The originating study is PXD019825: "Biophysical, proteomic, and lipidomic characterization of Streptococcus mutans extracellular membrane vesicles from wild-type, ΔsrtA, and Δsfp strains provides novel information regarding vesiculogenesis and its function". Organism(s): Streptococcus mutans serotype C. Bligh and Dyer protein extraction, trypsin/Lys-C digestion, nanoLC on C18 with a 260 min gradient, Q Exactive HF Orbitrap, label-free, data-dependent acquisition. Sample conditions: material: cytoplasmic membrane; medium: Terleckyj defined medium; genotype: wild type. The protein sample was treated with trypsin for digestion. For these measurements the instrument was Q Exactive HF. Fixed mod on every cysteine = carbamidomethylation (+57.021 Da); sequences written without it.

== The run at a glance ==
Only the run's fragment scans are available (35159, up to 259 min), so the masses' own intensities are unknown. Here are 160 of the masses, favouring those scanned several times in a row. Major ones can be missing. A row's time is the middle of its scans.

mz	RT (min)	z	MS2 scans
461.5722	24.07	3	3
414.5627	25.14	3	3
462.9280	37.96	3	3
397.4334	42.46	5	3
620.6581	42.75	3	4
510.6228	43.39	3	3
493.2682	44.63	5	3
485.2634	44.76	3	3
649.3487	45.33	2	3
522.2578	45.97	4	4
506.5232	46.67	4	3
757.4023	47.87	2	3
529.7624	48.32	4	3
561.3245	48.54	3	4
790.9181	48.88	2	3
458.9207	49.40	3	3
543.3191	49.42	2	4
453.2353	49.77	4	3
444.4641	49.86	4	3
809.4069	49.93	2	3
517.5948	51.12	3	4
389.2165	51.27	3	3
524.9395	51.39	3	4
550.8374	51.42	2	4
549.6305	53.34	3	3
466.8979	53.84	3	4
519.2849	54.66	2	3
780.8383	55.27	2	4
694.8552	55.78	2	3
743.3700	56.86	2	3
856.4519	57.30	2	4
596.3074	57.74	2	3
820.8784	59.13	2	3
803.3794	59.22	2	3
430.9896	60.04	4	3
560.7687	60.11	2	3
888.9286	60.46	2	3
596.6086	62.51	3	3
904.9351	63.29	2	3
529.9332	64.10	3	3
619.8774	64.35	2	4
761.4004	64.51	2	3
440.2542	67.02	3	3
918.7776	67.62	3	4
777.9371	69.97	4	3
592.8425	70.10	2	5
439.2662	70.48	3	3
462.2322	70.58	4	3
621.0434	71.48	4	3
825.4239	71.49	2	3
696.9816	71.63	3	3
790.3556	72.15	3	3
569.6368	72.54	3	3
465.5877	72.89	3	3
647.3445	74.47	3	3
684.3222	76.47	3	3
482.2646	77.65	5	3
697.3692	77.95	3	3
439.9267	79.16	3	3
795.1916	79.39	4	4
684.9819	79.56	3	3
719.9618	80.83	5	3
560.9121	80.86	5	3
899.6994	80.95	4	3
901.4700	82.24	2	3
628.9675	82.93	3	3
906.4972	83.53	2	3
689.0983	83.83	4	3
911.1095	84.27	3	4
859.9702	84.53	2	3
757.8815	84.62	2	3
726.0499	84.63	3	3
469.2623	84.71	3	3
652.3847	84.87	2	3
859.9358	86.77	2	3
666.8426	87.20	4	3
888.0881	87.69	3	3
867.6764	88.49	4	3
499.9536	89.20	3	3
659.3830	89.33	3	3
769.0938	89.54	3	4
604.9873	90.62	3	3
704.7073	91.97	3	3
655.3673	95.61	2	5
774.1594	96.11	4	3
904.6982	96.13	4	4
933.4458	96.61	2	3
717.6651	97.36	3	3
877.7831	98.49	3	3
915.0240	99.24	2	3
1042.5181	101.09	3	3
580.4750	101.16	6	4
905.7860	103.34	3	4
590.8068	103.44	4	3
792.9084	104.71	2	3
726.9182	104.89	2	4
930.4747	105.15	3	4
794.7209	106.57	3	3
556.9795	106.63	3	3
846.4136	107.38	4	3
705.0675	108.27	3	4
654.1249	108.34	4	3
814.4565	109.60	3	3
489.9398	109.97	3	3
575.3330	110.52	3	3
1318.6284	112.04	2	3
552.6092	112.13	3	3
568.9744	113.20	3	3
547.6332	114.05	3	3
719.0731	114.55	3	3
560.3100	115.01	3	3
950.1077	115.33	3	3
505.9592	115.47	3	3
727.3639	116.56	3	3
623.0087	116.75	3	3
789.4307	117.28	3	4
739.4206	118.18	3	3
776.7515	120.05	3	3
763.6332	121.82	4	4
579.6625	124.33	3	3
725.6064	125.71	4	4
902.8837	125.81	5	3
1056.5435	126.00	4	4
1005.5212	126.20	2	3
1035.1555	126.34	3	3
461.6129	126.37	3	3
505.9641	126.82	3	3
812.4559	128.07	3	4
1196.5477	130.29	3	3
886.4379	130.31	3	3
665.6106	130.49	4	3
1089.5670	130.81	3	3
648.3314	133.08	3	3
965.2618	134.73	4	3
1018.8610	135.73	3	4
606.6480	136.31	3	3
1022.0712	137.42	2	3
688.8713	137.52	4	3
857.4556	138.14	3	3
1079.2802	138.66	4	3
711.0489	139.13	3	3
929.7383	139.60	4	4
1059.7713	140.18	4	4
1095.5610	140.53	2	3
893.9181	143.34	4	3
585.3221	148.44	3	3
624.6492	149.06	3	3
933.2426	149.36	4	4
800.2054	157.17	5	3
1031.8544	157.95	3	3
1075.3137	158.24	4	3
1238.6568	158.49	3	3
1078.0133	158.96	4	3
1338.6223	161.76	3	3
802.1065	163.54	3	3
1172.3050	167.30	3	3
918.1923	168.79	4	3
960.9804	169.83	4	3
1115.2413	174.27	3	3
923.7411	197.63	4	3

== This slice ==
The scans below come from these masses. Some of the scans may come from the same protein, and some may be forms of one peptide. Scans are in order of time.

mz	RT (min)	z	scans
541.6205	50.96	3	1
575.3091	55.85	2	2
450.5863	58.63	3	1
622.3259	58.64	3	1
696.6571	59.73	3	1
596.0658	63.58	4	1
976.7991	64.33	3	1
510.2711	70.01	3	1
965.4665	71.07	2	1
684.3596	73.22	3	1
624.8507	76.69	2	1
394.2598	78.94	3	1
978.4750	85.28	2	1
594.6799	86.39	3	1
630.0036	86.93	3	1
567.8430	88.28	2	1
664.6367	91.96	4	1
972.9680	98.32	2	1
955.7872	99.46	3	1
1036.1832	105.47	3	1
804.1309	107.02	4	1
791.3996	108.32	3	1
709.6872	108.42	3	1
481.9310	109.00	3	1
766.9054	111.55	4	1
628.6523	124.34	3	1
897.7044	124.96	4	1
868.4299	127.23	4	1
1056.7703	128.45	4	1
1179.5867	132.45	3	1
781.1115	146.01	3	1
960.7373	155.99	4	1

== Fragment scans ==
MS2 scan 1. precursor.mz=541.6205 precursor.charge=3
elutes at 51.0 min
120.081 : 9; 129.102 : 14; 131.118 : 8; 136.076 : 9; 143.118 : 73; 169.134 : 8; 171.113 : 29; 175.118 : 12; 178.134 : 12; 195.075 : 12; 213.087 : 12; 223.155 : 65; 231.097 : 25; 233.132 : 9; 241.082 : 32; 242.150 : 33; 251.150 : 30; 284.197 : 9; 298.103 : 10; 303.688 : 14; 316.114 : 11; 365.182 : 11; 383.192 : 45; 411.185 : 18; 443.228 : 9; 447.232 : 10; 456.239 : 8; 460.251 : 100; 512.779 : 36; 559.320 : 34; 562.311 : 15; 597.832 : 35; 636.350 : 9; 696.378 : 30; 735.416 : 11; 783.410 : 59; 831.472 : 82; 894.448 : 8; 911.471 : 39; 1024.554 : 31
Candidate peptides: {"EEGIAVLQSHVPTSR": 0.99}
Peak labels:
175.118 y1
460.251 y4
559.320 y5
696.378 y6
783.410 y7
911.471 y8
456.239 y8^2
1024.554 y9
512.779 y9^2
562.311 y10^2
597.832 y11^2
316.114 b3
443.228 y4-NH3
894.448 y8-NH3
447.232 y8-H2O^2
241.082 b2-H2O
298.103 b3-H2O
411.185 b4-H2O
231.097 a2
143.118 internal GI-CO
171.113 internal GI
242.150 internal LQ
284.197 internal IAV

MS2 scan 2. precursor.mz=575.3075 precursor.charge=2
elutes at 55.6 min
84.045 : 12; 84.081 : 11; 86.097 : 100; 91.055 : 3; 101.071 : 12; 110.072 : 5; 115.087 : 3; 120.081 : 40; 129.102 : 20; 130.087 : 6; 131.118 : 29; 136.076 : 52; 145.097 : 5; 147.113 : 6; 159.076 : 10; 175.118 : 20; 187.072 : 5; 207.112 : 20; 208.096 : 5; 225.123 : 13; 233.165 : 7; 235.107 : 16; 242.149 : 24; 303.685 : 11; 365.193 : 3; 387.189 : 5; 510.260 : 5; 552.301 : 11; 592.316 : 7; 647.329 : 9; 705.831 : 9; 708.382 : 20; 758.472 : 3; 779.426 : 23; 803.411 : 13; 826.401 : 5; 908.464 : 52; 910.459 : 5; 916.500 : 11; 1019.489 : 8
Candidate peptides: {"LQEAGVMFVR": 0.99}
Peak labels:
175.118 y1
552.301 y4
708.382 y6
779.426 y7
908.464 y8
242.149 b2
1019.489 y9-NH3
225.123 b2-NH3
84.045 immonium E-H2O
86.097 immonium L/I
101.071 immonium Q
120.081 immonium F

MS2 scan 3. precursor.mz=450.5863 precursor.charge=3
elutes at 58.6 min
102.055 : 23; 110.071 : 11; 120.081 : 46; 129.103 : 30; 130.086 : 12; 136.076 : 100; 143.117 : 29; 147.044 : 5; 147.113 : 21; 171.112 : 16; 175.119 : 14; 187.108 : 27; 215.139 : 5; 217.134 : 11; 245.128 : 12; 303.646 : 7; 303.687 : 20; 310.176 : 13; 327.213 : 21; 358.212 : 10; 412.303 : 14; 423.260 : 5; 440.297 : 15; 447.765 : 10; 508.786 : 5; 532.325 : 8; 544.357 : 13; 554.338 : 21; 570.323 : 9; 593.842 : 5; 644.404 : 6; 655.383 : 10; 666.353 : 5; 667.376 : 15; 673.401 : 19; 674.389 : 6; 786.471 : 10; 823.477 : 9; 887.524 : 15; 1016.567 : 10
Candidate peptides: {"YGIETLEQLRK": 0.99}
Peak labels:
147.113 y1
544.357 y4
673.401 y5
786.471 y6
887.524 y7
1016.567 y8
508.786 y8^2
593.842 y10^2
129.103 y1-H2O
130.086 y1-NH3
655.383 y5-H2O
102.055 immonium E
136.076 immonium Y
Likely also present: RLGINEPFLYK (3+), giving y2 310.176, b3 327.213, y3 423.260, b4 440.297, b5 554.338, y4 570.323, y5 667.376

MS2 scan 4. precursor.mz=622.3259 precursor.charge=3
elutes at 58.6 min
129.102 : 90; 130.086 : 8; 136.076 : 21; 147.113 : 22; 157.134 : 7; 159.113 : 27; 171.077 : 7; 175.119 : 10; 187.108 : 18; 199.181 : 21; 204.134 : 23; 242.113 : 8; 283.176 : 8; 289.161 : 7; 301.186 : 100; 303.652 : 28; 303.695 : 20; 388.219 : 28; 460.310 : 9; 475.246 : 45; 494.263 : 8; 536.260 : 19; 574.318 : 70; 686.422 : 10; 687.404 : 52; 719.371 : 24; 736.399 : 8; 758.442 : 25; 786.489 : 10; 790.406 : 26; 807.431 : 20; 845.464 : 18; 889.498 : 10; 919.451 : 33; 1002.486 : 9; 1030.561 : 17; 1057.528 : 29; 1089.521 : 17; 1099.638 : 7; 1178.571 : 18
Candidate peptides: {"KFNLTDAETSAIVSSPGK": 0.99}
Peak labels:
147.113 y1
204.134 y2
301.186 y3
388.219 y4
475.246 y5
574.318 y6
687.404 y7
758.442 y8
845.464 y9
719.371 b6
790.406 b7
919.451 b8
1178.571 b11
129.102 y1-H2O
130.086 y1-NH3
187.108 y2-NH3
283.176 y3-H2O
1002.486 b9-H2O
1089.521 b10-H2O
242.113 internal SPG

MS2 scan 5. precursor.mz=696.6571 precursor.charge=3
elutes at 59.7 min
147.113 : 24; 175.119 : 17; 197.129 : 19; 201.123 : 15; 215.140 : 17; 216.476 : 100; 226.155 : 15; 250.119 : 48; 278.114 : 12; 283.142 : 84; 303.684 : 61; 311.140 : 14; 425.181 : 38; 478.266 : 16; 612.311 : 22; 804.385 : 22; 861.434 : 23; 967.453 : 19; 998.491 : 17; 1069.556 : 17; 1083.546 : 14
Candidate peptides: {"FYDM(ox)EFGLAHNGNLTNTK": 0.85}
Peak labels:
147.113 y1
861.434 y8
998.491 y9
1069.556 y10
311.140 b2
283.142 a2

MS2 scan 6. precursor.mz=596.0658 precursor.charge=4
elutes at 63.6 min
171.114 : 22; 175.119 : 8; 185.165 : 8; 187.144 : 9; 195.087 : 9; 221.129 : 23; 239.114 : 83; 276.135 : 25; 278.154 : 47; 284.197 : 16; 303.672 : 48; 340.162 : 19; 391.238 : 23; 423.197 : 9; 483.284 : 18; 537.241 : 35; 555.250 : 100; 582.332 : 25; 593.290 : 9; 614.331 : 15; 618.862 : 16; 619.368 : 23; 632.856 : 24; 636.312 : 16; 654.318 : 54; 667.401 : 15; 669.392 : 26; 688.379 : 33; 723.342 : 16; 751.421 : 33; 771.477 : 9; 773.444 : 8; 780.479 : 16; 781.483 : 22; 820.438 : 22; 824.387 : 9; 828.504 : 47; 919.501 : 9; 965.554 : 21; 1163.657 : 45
Candidate peptides: {"THTTNVSTFQTPTHGPLGIIMK": 0.90}
Peak labels:
278.154 y2
391.238 y3
771.477 y7
828.504 y8
965.554 y9
483.284 y9^2
1163.657 y11
582.332 y11^2
632.856 y12^2
239.114 b2
340.162 b3
555.250 b5
654.318 b6
688.379 y13-NH3^2
423.197 b4-H2O
537.241 b5-H2O
636.312 b6-H2O
723.342 b7-H2O
824.387 b8-H2O
171.114 internal LG
195.087 internal HG
276.135 internal FQ
284.197 internal LGI

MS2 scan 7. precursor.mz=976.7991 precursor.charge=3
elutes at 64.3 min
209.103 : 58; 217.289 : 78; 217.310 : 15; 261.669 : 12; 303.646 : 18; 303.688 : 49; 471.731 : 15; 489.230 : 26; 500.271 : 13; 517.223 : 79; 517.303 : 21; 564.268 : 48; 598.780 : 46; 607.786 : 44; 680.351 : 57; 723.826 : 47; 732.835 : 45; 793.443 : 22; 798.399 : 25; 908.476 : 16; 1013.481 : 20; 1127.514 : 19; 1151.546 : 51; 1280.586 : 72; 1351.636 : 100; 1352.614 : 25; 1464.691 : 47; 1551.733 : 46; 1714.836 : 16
Candidate peptides: {"HAGGGHPLASGANSYSLAENEDIYQELK": 0.99}
Peak labels:
517.303 y4
680.351 y5
793.443 y6
908.476 y7
1151.546 y9
1280.586 y10
1351.636 y11
1551.733 y13
1714.836 y14
209.103 b2
517.223 b6
798.399 b9
471.731 b11^2
1013.481 b12
1127.514 b13
564.268 b13^2
607.786 b14^2
732.835 b16^2
500.271 y4-NH3
598.780 b14-H2O^2
723.826 b16-H2O^2
489.230 a6
1464.691 precursor^2

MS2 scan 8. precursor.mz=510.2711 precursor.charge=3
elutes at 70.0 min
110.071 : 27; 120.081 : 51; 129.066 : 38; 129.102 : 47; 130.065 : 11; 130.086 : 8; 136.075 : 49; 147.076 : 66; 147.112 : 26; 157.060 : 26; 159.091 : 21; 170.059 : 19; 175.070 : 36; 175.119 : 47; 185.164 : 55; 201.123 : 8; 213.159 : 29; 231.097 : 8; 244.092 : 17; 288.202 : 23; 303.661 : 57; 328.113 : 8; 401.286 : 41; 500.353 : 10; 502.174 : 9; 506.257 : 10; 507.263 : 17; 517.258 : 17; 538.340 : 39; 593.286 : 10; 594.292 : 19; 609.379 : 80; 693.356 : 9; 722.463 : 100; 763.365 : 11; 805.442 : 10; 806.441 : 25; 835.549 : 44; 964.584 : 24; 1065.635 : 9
Candidate peptides: {"SSSSDTEILAHLIR": 0.99}
Peak labels:
175.119 y1
288.202 y2
401.286 y3
538.340 y4
609.379 y5
722.463 y6
835.549 y7
964.584 y8
1065.635 y9
175.070 b2
157.060 b2-H2O
244.092 b3-H2O
147.076 a2
231.097 internal TE
110.071 immonium H

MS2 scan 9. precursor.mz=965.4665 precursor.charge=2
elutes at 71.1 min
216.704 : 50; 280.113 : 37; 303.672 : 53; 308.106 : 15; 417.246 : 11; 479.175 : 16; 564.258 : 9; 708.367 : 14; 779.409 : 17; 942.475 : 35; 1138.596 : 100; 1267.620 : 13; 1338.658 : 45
Candidate peptides: {"CFNGIAEPVYAYQGGGVK": 0.99}
Peak labels:
417.246 y5
708.367 y7
779.409 y8
942.475 y9
1138.596 y11
1267.620 y12
1338.658 y13
308.106 b2
479.175 b4
280.113 a2

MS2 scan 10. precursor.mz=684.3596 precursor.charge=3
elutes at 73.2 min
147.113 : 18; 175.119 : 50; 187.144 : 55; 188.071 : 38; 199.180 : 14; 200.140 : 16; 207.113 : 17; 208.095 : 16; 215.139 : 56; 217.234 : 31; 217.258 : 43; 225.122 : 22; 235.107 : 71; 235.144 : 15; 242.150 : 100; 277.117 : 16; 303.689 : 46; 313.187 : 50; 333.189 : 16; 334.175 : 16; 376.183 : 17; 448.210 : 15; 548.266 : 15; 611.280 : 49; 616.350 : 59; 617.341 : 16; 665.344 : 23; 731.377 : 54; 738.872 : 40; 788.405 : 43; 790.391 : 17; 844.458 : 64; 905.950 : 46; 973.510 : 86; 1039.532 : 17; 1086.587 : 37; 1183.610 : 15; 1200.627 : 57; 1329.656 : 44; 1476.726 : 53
Candidate peptides: {"LQAYVFENLEIDKNGAAR": 0.99}
Peak labels:
175.119 y1
616.350 y6
731.377 y7
844.458 y8
973.510 y9
1086.587 y10
1200.627 y11
1329.656 y12
665.344 y12^2
1476.726 y13
738.872 y13^2
788.405 y14^2
242.150 b2
313.187 b3
1183.610 y11-NH3
225.122 b2-NH3
207.113 internal AY-CO
235.107 internal AY
277.117 internal FE
334.175 internal AYV
376.183 internal VFE

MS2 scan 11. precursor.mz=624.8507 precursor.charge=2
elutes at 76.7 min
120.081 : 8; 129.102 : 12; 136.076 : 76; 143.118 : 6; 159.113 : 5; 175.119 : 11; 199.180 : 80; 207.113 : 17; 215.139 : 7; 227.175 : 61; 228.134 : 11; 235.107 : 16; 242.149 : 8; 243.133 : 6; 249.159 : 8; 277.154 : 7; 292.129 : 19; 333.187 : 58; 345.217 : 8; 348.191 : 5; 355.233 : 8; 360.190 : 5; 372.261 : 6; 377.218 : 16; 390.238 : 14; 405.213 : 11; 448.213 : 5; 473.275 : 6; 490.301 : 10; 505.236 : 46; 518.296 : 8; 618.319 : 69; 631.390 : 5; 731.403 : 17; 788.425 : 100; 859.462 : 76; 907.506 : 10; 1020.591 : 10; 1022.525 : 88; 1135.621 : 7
Candidate peptides: {"LLYAGILGDTGR": 0.99}
Peak labels:
175.119 y1
333.187 y3
448.213 y4
505.236 y5
618.319 y6
731.403 y7
788.425 y8
859.462 y9
1022.525 y10
227.175 b2
390.238 b3
518.296 b5
199.180 a2
490.301 a5
207.113 internal YA-CO
235.107 internal YA
242.149 internal AGI
249.159 internal LY-CO
277.154 internal LY
292.129 internal YAG
348.191 internal LYA
355.233 internal AGIL
405.213 internal LYAG
136.076 immonium Y

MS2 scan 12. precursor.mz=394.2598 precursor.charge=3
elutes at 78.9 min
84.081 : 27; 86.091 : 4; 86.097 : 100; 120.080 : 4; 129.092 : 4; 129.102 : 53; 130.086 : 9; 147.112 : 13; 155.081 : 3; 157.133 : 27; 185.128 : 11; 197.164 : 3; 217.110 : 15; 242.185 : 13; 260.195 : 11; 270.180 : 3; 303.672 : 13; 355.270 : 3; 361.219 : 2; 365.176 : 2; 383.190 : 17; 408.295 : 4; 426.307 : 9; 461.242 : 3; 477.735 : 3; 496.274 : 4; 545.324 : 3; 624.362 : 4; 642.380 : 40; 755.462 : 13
Candidate peptides: {"LALKLPGLDLK": 0.99}
Peak labels:
147.112 y1
260.195 y2
545.324 y5
642.380 y6
755.462 y7
185.128 b2
426.307 b4
129.102 y1-H2O
130.086 y1-NH3
242.185 y2-H2O
624.362 y6-H2O
408.295 b4-H2O
157.133 a2
155.081 internal PG
355.270 internal LKL
383.190 internal PGLD
496.274 internal PGLDL
84.081 immonium K-NH3
86.097 immonium L/I

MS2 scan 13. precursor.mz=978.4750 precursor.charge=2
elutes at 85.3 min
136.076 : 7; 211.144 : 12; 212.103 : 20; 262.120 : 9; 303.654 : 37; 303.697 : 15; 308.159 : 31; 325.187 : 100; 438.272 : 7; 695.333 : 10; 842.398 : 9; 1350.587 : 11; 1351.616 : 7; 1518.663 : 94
Candidate peptides: {"NPIIPASGCFGFGQEYAK": 0.90}
Peak labels:
695.333 y6
842.398 y7
1350.587 y12
1518.663 y14
212.103 b2
325.187 b3
438.272 b4
308.159 b3-NH3
211.144 internal PI
262.120 internal GFG
136.076 immonium Y

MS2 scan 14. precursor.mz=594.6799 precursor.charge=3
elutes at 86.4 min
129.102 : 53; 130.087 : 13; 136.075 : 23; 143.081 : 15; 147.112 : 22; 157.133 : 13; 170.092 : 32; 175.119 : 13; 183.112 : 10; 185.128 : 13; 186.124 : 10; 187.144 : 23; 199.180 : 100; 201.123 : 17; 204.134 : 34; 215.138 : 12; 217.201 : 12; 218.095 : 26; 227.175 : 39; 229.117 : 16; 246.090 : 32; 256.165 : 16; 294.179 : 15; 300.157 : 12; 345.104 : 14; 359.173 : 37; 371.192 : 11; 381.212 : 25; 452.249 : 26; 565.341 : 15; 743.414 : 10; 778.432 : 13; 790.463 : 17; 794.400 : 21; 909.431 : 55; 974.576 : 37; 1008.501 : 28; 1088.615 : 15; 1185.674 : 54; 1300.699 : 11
Candidate peptides: {"LIAALDPNGFRPLSIGK": 0.90}
Peak labels:
147.112 y1
204.134 y2
974.576 y9
1088.615 y10
1185.674 y11
1300.699 y12
778.432 y15^2
227.175 b2
129.102 y1-H2O
130.087 y1-NH3
186.124 y2-H2O
199.180 a2
256.165 internal IAA
300.157 internal ALD
371.192 internal AALD
Likely also present: NMISTQVVDNDLASFK (3+), giving b2 246.090, y2 294.179, b3 359.173, y3 381.212, y4 452.249, y7 794.400, y8 909.431, y9 1008.501

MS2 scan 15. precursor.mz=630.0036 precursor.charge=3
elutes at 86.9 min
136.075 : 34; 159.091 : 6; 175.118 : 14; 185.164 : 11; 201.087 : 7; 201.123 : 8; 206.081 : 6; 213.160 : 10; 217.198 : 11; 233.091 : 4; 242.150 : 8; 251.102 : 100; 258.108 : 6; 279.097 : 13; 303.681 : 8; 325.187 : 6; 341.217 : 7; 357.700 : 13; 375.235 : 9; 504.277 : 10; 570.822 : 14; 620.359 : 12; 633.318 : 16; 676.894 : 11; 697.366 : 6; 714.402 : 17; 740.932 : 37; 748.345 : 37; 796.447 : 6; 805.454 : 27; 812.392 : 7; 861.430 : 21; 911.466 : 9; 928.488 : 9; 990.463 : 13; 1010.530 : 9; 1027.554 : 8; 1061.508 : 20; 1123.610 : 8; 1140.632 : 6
Candidate peptides: {"DYEGALVIVVDTANRPR": 0.99}
Peak labels:
175.118 y1
714.402 y6
357.700 y6^2
928.488 y8
1027.554 y9
1140.632 y10
570.822 y10^2
620.359 y11^2
676.894 y12^2
740.932 y14^2
805.454 y15^2
279.097 b2
748.345 b7
861.430 b8
697.366 y6-NH3
812.392 y7-NH3
911.466 y8-NH3
1010.530 y9-NH3
1123.610 y10-NH3
796.447 y15-H2O^2
251.102 a2
185.164 internal LV-CO
213.160 internal LV
242.150 internal GAL
258.108 internal EGA
341.217 internal GALV
136.075 immonium Y
Likely also present: VNDWNSIAEIDEESIR (3+), giving y3 375.235, y4 504.277, y5 633.318, y8 990.463, y9 1061.508

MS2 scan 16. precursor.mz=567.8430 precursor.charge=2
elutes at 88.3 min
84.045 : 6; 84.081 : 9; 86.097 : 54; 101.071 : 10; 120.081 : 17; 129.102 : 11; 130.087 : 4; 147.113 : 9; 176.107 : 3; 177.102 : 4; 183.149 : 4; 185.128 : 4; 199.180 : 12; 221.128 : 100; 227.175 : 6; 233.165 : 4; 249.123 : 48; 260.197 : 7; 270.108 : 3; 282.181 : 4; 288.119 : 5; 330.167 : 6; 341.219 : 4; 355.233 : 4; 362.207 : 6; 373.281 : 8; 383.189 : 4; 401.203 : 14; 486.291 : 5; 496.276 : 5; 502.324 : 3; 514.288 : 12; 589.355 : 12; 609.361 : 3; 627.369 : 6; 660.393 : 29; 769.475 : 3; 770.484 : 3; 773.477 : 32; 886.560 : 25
Candidate peptides: {"TFIIASELLK": 0.99}
Peak labels:
147.113 y1
260.197 y2
373.281 y3
502.324 y4
589.355 y5
660.393 y6
773.477 y7
886.560 y8
249.123 b2
362.207 b3
129.102 y1-H2O
130.087 y1-NH3
221.128 a2
185.128 internal IA
199.180 internal II-CO
227.175 internal II
270.108 internal ASE-H2O
288.119 internal ASE
330.167 internal SEL
401.203 internal IASE
84.045 immonium E-H2O
84.081 immonium K-NH3
86.097 immonium L/I
120.081 immonium F

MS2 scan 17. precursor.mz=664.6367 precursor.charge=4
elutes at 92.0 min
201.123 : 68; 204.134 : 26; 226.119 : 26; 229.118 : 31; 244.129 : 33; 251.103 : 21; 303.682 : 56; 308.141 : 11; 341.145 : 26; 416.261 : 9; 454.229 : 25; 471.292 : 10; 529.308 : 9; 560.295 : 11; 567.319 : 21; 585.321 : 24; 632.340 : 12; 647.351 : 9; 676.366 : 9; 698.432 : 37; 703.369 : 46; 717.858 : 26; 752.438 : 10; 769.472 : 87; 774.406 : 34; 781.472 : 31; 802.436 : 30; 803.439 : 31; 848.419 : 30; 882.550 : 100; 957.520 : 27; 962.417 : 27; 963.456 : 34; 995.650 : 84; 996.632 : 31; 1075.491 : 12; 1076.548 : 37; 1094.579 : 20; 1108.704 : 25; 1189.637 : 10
Candidate peptides: {"DLDKITTGLHPDQLIILAARPAVGK": 0.99}
Peak labels:
204.134 y2
471.292 y5
698.432 y7
769.472 y8
882.550 y9
995.650 y10
1108.704 y11
781.472 y15^2
229.118 b2
585.321 b5
957.520 b9
1094.579 b10
717.858 b13^2
774.406 b14^2
752.438 y8-NH3
454.229 b4-H2O
567.319 b5-H2O
201.123 a2
244.129 internal DK
341.145 internal PDQ
Likely also present: DFKNDNLDILVATDVAAR (3+), giving y4 416.261, y7 703.369, y8 802.436, b8 962.417

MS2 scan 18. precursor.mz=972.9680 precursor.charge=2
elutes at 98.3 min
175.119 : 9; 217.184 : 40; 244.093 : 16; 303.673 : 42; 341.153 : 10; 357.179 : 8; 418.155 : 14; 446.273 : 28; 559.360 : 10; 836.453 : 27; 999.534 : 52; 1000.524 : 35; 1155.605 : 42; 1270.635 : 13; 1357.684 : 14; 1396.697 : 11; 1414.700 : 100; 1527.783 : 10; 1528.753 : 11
Candidate peptides: {"SSNELGSDGVYNYLSALR": 0.99}
Peak labels:
175.119 y1
446.273 y4
559.360 y5
836.453 y7
999.534 y8
1155.605 y10
1270.635 y11
1357.684 y12
1414.700 y13
1527.783 y14
418.155 b4
1396.697 y13-H2O
244.093 internal NE
357.179 internal NEL

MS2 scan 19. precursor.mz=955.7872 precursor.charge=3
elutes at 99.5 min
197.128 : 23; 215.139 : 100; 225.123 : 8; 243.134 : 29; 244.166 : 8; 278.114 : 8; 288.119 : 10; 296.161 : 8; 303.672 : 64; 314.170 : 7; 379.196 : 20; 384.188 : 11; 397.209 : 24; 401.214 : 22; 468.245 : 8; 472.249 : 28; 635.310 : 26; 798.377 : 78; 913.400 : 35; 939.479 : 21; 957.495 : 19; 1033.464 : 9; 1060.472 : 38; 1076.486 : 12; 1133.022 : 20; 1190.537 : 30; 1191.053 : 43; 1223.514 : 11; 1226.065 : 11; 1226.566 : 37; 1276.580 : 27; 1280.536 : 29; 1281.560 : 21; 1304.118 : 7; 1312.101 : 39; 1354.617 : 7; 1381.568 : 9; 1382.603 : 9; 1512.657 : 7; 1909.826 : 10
Candidate peptides: {"EIATADISRPGLEMTGYFDYYAPER": 0.99}
Peak labels:
401.214 y3
472.249 y4
635.310 y5
798.377 y6
913.400 y7
1060.472 y8
1223.514 y9
1280.536 y10
1512.657 y12
1076.486 y18^2
1133.022 y19^2
1190.537 y20^2
1226.065 y21^2
1276.580 y22^2
1312.101 y23^2
243.134 b2
314.170 b3
957.495 b9
384.188 y3-NH3
225.123 b2-H2O
296.161 b3-H2O
397.209 b4-H2O
468.245 b5-H2O
939.479 b9-H2O
215.139 a2
288.119 internal TAD

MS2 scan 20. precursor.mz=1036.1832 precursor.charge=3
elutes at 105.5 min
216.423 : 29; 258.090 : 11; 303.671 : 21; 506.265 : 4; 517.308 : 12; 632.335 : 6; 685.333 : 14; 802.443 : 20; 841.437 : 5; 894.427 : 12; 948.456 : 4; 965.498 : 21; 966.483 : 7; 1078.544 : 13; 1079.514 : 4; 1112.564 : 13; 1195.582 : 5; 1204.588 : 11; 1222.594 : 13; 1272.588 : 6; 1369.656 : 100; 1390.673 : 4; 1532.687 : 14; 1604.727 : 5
Candidate peptides: {"EAGATEVHVAIGSPALAYPCFYGIDIQTR": 0.90}
Peak labels:
517.308 y4
632.335 y5
802.443 y7
965.498 y8
1112.564 y9
1272.588 y10
1369.656 y11
685.333 y11^2
1532.687 y12
894.427 b9
1078.544 b11
1222.594 b13
1390.673 b15
948.456 y8-NH3
1204.588 b13-H2O
258.090 internal PC

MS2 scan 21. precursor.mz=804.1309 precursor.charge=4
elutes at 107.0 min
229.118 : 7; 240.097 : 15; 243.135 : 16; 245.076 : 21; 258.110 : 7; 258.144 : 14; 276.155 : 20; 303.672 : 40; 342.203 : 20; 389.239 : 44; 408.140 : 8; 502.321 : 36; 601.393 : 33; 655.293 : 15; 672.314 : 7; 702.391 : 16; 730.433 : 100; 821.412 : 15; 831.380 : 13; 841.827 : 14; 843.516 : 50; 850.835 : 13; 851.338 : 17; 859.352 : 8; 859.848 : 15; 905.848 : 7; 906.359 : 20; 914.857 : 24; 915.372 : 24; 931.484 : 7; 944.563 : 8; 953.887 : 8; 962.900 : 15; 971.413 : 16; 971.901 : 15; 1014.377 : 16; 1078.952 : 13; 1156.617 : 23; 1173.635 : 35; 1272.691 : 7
Candidate peptides: unidentified

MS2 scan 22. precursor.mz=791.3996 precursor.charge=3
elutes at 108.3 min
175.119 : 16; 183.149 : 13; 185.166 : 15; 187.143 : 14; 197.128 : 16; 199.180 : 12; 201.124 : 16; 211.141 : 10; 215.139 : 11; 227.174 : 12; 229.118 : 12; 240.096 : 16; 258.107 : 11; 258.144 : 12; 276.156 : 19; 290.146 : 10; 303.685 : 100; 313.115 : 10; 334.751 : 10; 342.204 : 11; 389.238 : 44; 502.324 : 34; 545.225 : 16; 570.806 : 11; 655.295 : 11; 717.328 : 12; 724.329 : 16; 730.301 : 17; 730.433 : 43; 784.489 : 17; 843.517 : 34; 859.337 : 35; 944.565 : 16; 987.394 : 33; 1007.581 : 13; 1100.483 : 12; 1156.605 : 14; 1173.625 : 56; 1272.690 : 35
Candidate peptides: {"GDKDEGQEQLVDNTIEVILEK": 0.99}
Peak labels:
276.156 y2
389.238 y3
502.324 y4
730.433 y6
843.517 y7
944.565 y8
1173.625 y10
1272.690 y11
545.225 b5
730.301 b7
859.337 b8
987.394 b9
1100.483 b10
258.144 y2-H2O
1156.605 y10-NH3
187.143 internal TI-CO
197.128 internal TI-H2O
199.180 internal IL-CO
201.124 internal EV-CO
215.139 internal TI
227.174 internal IL
229.118 internal EV
240.096 internal QE-H2O
258.107 internal QE
342.204 internal IEV

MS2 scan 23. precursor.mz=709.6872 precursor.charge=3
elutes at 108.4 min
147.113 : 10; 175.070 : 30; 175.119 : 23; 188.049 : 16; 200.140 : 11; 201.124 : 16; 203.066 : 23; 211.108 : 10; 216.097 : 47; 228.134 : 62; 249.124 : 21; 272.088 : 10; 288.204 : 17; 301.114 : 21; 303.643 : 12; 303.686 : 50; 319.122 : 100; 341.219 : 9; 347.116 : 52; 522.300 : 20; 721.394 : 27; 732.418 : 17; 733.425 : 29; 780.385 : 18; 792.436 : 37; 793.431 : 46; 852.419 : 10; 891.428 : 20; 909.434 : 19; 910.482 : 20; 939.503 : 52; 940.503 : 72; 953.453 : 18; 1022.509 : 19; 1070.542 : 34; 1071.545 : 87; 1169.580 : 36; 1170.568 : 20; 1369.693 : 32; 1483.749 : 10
Candidate peptides: {"DSSQVQLSIFLENFEKDK": 0.90}
Peak labels:
147.113 y1
780.385 y6
909.434 y7
1022.509 y8
1169.580 y9
1369.693 y11
203.066 b2
891.428 y7-H2O
910.482 y15-H2O^2
272.088 b3-H2O
175.070 a2
341.219 internal VQL
Likely also present: CWMFAALNTFR (2+), giving y1 175.119, b2 347.116, y6 721.394, y7 792.436, y8 939.503, y9 1070.542

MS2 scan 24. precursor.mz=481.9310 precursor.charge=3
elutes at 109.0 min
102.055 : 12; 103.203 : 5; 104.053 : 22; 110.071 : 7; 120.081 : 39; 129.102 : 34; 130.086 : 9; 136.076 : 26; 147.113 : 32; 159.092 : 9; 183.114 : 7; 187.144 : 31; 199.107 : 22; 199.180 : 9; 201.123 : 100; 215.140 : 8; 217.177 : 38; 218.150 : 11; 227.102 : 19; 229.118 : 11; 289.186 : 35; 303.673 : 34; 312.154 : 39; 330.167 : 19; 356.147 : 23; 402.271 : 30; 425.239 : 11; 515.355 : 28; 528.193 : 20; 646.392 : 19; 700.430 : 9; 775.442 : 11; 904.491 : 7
Candidate peptides: {"DLTIPEEMLLAAK": 0.99}
Peak labels:
147.113 y1
218.150 y2
289.186 y3
402.271 y4
515.355 y5
646.392 y6
775.442 y7
904.491 y8
229.118 b2
330.167 b3
129.102 y1-H2O
130.086 y1-NH3
312.154 b3-H2O
425.239 b4-H2O
201.123 a2
187.144 internal LT-CO
199.107 internal PE-CO
215.140 internal LT
227.102 internal PE
356.147 internal PEE
102.055 immonium E
104.053 immonium M

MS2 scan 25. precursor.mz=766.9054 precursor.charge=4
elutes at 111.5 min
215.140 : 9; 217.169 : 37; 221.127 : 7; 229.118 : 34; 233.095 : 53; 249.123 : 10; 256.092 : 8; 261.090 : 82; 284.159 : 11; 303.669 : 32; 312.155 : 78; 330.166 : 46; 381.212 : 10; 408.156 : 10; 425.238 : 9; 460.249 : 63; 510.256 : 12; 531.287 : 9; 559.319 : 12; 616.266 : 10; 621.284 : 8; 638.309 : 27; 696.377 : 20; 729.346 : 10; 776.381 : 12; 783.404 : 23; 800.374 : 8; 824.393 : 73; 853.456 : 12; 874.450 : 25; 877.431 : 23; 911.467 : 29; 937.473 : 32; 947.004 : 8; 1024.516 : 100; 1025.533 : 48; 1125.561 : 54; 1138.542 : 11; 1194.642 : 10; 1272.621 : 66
Candidate peptides: {"DLTIPEEM(ox)LLAAKEEGIAVLQSHVPTSR as its M+1 isotope": 0.90}
Peak labels:
460.249 y4
559.319 y5
696.377 y6
783.404 y7
911.467 y8
1194.642 y11
947.004 y18^2
874.450 y24^3
229.118 b2
330.166 b3
312.155 b3-H2O
425.238 b4-H2O
616.266 internal PEEM(ox)L
729.346 internal PEEM(ox)LL

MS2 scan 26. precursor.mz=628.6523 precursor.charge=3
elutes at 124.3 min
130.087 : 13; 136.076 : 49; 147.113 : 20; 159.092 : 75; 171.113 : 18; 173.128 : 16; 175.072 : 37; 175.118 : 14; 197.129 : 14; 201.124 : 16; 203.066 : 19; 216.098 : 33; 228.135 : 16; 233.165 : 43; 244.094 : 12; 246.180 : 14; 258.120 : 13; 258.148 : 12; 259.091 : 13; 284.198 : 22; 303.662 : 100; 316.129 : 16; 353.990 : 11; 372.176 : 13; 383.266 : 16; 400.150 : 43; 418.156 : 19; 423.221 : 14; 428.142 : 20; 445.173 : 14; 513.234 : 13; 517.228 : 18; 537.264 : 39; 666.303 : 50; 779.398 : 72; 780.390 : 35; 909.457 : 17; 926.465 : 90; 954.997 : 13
Compared with scan 23, this peptide measures about 243.10 Da lighter. Recurring here: scan 23's b2 and y1. Shifted by that mass: scan 23's y8 to 779.398 (y6 here), y9 to 926.465 (y7 here).
Candidate peptides: {"DSSQVQLSIFLENFEK": 0.99}
Peak labels:
147.113 y1
423.221 y3
537.264 y4
666.303 y5
779.398 y6
926.465 y7
203.066 b2
418.156 b4
517.228 b5
130.087 y1-NH3
258.148 y2-H2O
400.150 b4-H2O
175.072 a2
173.128 internal LS-CO
201.124 internal LS
216.098 internal SQ
228.135 internal QV
244.094 internal EN

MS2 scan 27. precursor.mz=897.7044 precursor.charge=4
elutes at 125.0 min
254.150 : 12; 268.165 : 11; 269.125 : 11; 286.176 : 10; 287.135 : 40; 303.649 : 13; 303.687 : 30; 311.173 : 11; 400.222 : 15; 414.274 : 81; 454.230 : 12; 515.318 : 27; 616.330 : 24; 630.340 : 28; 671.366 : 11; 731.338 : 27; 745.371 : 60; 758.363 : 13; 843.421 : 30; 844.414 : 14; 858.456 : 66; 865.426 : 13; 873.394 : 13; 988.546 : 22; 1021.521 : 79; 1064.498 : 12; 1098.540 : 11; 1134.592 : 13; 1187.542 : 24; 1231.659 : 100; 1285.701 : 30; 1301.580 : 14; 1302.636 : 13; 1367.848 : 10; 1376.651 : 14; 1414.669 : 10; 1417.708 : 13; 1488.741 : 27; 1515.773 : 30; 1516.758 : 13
Candidate peptides: {"TGQLTEQDWQNITLAQGTLADAPIYIDDTPGIK as its M+1 isotope": 0.98}
Peak labels:
414.274 y4
515.318 y5
630.340 y6
745.371 y7
858.456 y8
1021.521 y9
1134.592 y10
1231.659 y11
616.330 y11^2
1417.708 y13
1488.741 y14
287.135 b3
400.222 b4
758.363 b7
873.394 b8
1187.542 b10
1301.580 b11
1414.669 b12
843.421 y16-NH3^2
269.125 b3-H2O
268.165 internal PGI
286.176 internal TLA

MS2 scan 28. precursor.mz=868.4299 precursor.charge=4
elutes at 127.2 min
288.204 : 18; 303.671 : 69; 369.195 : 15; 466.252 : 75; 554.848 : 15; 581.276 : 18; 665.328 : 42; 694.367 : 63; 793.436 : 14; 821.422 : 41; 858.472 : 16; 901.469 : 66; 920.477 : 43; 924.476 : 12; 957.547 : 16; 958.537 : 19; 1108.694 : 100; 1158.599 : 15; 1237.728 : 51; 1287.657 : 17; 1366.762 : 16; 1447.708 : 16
Candidate peptides: {"HEADIVVGVPNSSLSAAMGFAEESGLPNEMGLIK as its M+1 isotope": 0.55}
Peak labels:
901.469 y8
1158.599 y11
1287.657 y12
665.328 b6
821.422 b8
920.477 b9

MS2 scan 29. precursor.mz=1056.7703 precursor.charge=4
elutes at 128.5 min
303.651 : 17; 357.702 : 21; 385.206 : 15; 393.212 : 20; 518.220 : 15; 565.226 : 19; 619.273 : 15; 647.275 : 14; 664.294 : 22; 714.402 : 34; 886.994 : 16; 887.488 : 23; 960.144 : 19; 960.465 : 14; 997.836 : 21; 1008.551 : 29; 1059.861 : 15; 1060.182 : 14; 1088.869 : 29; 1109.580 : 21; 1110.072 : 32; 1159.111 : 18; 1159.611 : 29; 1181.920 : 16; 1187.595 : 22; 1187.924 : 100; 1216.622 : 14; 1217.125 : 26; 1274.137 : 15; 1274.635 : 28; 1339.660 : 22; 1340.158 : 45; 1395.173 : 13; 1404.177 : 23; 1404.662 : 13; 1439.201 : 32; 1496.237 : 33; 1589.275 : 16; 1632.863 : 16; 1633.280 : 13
Candidate peptides: {"VTGYNEPSLSWLAQMDDVSDKDYEGALVIVVDTANRPR": 0.90}
Peak labels:
714.402 y6
357.702 y6^2
886.994 y16^2
1008.551 y18^2
1109.580 y20^2
1159.111 y21^2
1216.622 y22^2
1274.137 y23^2
1339.660 y24^2
1439.201 y26^2
1187.595 y32^3
664.294 b6
1395.173 y25-NH3^2
518.220 b5-NH3
647.275 b6-NH3
385.206 internal PSLS
887.488 y16^2 isotope
1110.072 y20^2 isotope
1159.611 y21^2 isotope
1217.125 y22^2 isotope
1274.635 y23^2 isotope
1340.158 y24^2 isotope

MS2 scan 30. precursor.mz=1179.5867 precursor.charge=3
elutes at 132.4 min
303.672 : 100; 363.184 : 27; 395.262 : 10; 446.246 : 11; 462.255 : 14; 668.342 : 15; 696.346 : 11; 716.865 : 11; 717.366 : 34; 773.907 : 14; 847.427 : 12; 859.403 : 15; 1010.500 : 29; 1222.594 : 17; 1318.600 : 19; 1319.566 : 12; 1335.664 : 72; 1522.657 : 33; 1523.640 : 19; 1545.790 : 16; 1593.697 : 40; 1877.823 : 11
Candidate peptides: {"LPWLAEHYPDLPIIANVAGFSNEEYAYVSEK as its M+1 isotope": 0.90}
Peak labels:
363.184 y3
462.255 y4
696.346 y6
859.403 y7
1318.600 y11
1522.657 y13
1593.697 y14
1877.823 y17
847.427 b7
1010.500 b8
1222.594 b10
1335.664 b11
668.342 b11^2
716.865 b12^2
1545.790 b13
395.262 internal PIIA
717.366 b12^2 isotope

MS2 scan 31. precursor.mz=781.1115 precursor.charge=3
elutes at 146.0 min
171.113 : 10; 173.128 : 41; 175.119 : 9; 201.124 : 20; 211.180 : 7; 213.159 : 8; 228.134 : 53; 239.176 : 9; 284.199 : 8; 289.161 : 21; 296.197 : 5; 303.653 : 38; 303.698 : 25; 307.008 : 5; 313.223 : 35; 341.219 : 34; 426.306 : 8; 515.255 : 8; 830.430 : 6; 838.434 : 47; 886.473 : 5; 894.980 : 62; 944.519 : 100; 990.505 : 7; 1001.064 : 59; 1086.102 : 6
Candidate peptides: {"GLGLIVIDYLQLITGTRPENR": 0.90}
Peak labels:
175.119 y1
289.161 y2
515.255 y4
838.434 y14^2
894.980 y15^2
944.519 y16^2
1001.064 y17^2
1086.102 y19^2
171.113 b2
228.134 b3
341.219 b4
886.473 y15-NH3^2
313.223 a4
213.159 internal IV
284.199 internal LGL

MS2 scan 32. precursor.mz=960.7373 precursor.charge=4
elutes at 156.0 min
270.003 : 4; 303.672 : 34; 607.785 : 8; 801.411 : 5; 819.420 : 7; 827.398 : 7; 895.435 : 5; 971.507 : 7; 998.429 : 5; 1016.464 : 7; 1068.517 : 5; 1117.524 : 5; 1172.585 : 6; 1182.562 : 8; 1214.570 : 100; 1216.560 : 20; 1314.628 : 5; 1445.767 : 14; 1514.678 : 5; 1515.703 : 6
Candidate peptides: {"AILDNQGDLQNIGGISYLVELVNSVPTSANAEYYAK": 0.60}
Peak labels:
1016.464 y9
1117.524 y10
1214.570 y11
607.785 y11^2
827.398 b8
1068.517 b10
1182.562 b11

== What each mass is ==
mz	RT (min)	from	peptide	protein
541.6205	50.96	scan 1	EEGIAVLQSHVPTSR	hprK
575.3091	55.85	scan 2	LQEAGVMFVR	aspG
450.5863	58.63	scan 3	YGIETLEQLRK	pyrD
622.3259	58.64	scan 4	KFNLTDAETSAIVSSPGK	nrnA
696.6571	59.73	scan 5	FYDM(ox)EFGLAHNGNLTNTK	purF
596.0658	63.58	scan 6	THTTNVSTFQTPTHGPLGIIMK	aspG
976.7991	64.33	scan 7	HAGGGHPLASGANSYSLAENEDIYQELK	nrnA
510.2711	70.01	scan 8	SSSSDTEILAHLIR	purF
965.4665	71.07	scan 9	CFNGIAEPVYAYQGGGVK	aspG
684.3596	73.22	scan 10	LQAYVFENLEIDKNGAAR	nrnA
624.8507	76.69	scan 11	LLYAGILGDTGR	nrnA
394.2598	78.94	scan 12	LALKLPGLDLK	pyrD
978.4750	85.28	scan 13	NPIIPASGCFGFGQEYAK	pyrD
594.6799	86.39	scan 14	LIAALDPNGFRPLSIGK	purF
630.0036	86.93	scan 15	DYEGALVIVVDTANRPR	nrnA
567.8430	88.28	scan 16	TFIIASELLK	nrnA
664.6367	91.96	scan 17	DLDKITTGLHPDQLIILAARPAVGK	dnaB
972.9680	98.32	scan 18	SSNELGSDGVYNYLSALR	aspG
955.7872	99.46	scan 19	EIATADISRPGLEMTGYFDYYAPER	hprK
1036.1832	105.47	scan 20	EAGATEVHVAIGSPALAYPCFYGIDIQTR	purF
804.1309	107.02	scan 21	unknown	-
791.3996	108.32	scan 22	GDKDEGQEQLVDNTIEVILEK	dnaB
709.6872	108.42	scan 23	DSSQVQLSIFLENFEKDK	hprK
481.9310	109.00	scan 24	DLTIPEEMLLAAK	hprK
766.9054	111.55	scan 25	DLTIPEEM(ox)LLAAKEEGIAVLQSHVPTSR as its M+1 isotope	hprK
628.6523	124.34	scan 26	DSSQVQLSIFLENFEK	hprK
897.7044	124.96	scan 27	TGQLTEQDWQNITLAQGTLADAPIYIDDTPGIK as its M+1 isotope	dnaB
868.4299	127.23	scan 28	HEADIVVGVPNSSLSAAMGFAEESGLPNEMGLIK as its M+1 isotope (uncertain)	purF, if the peptide is right
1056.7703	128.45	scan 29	VTGYNEPSLSWLAQMDDVSDKDYEGALVIVVDTANRPR	nrnA
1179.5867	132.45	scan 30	LPWLAEHYPDLPIIANVAGFSNEEYAYVSEK as its M+1 isotope	pyrD
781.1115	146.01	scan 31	GLGLIVIDYLQLITGTRPENR	dnaB
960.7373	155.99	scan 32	AILDNQGDLQNIGGISYLVELVNSVPTSANAEYYAK (uncertain)	dnaB, if the peptide is right

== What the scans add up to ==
- Scans 1, 19, 23, 24, 25 and 26: 6 peptides of HPr kinase/phosphorylase (hprK, Q9ZA56). These scans cover residues 27-51, 91-118 and 222-239 of its 311 residues.
- Scans 2, 6, 9 and 18: 4 peptides of asparaginase (aspG, Q8DSF7). These scans cover residues 112-129, 158-179 and 262-289 of its 319 residues.
- Scans 3, 12, 13 and 30: 4 peptides of Dihydroorotate dehydrogenase (pyrD, A0AAX1K3T9). These scans cover residues 5-33, 87-117 and 294-304 of its 309 residues.
- Scans 4, 7, 10, 11, 15, 16 and 29: 7 peptides of Probable bifunctional oligoribonuclease and PAP phosphatase NrnA (nrnA, Q8DTN6). These scans cover residues 51-88, 147-158, 168-177, 199-216, 226-243 and 279-306 of its 310 residues.
- Scans 5, 8, 14 and 20: 4 peptides of Amidophosphoribosyltransferase (purF, A0AAX1K2K2). These scans cover residues 103-120, 134-147, 179-195 and 375-403 of its 479 residues. Scan 28 may belong here too.
- Scans 17, 22, 27 and 31: 4 peptides of Replicative DNA helicase (dnaB, A0AAX1K1S2). These scans cover residues 192-216, 265-297, 315-335 and 405-425 of its 454 residues. Scan 32 may belong here too.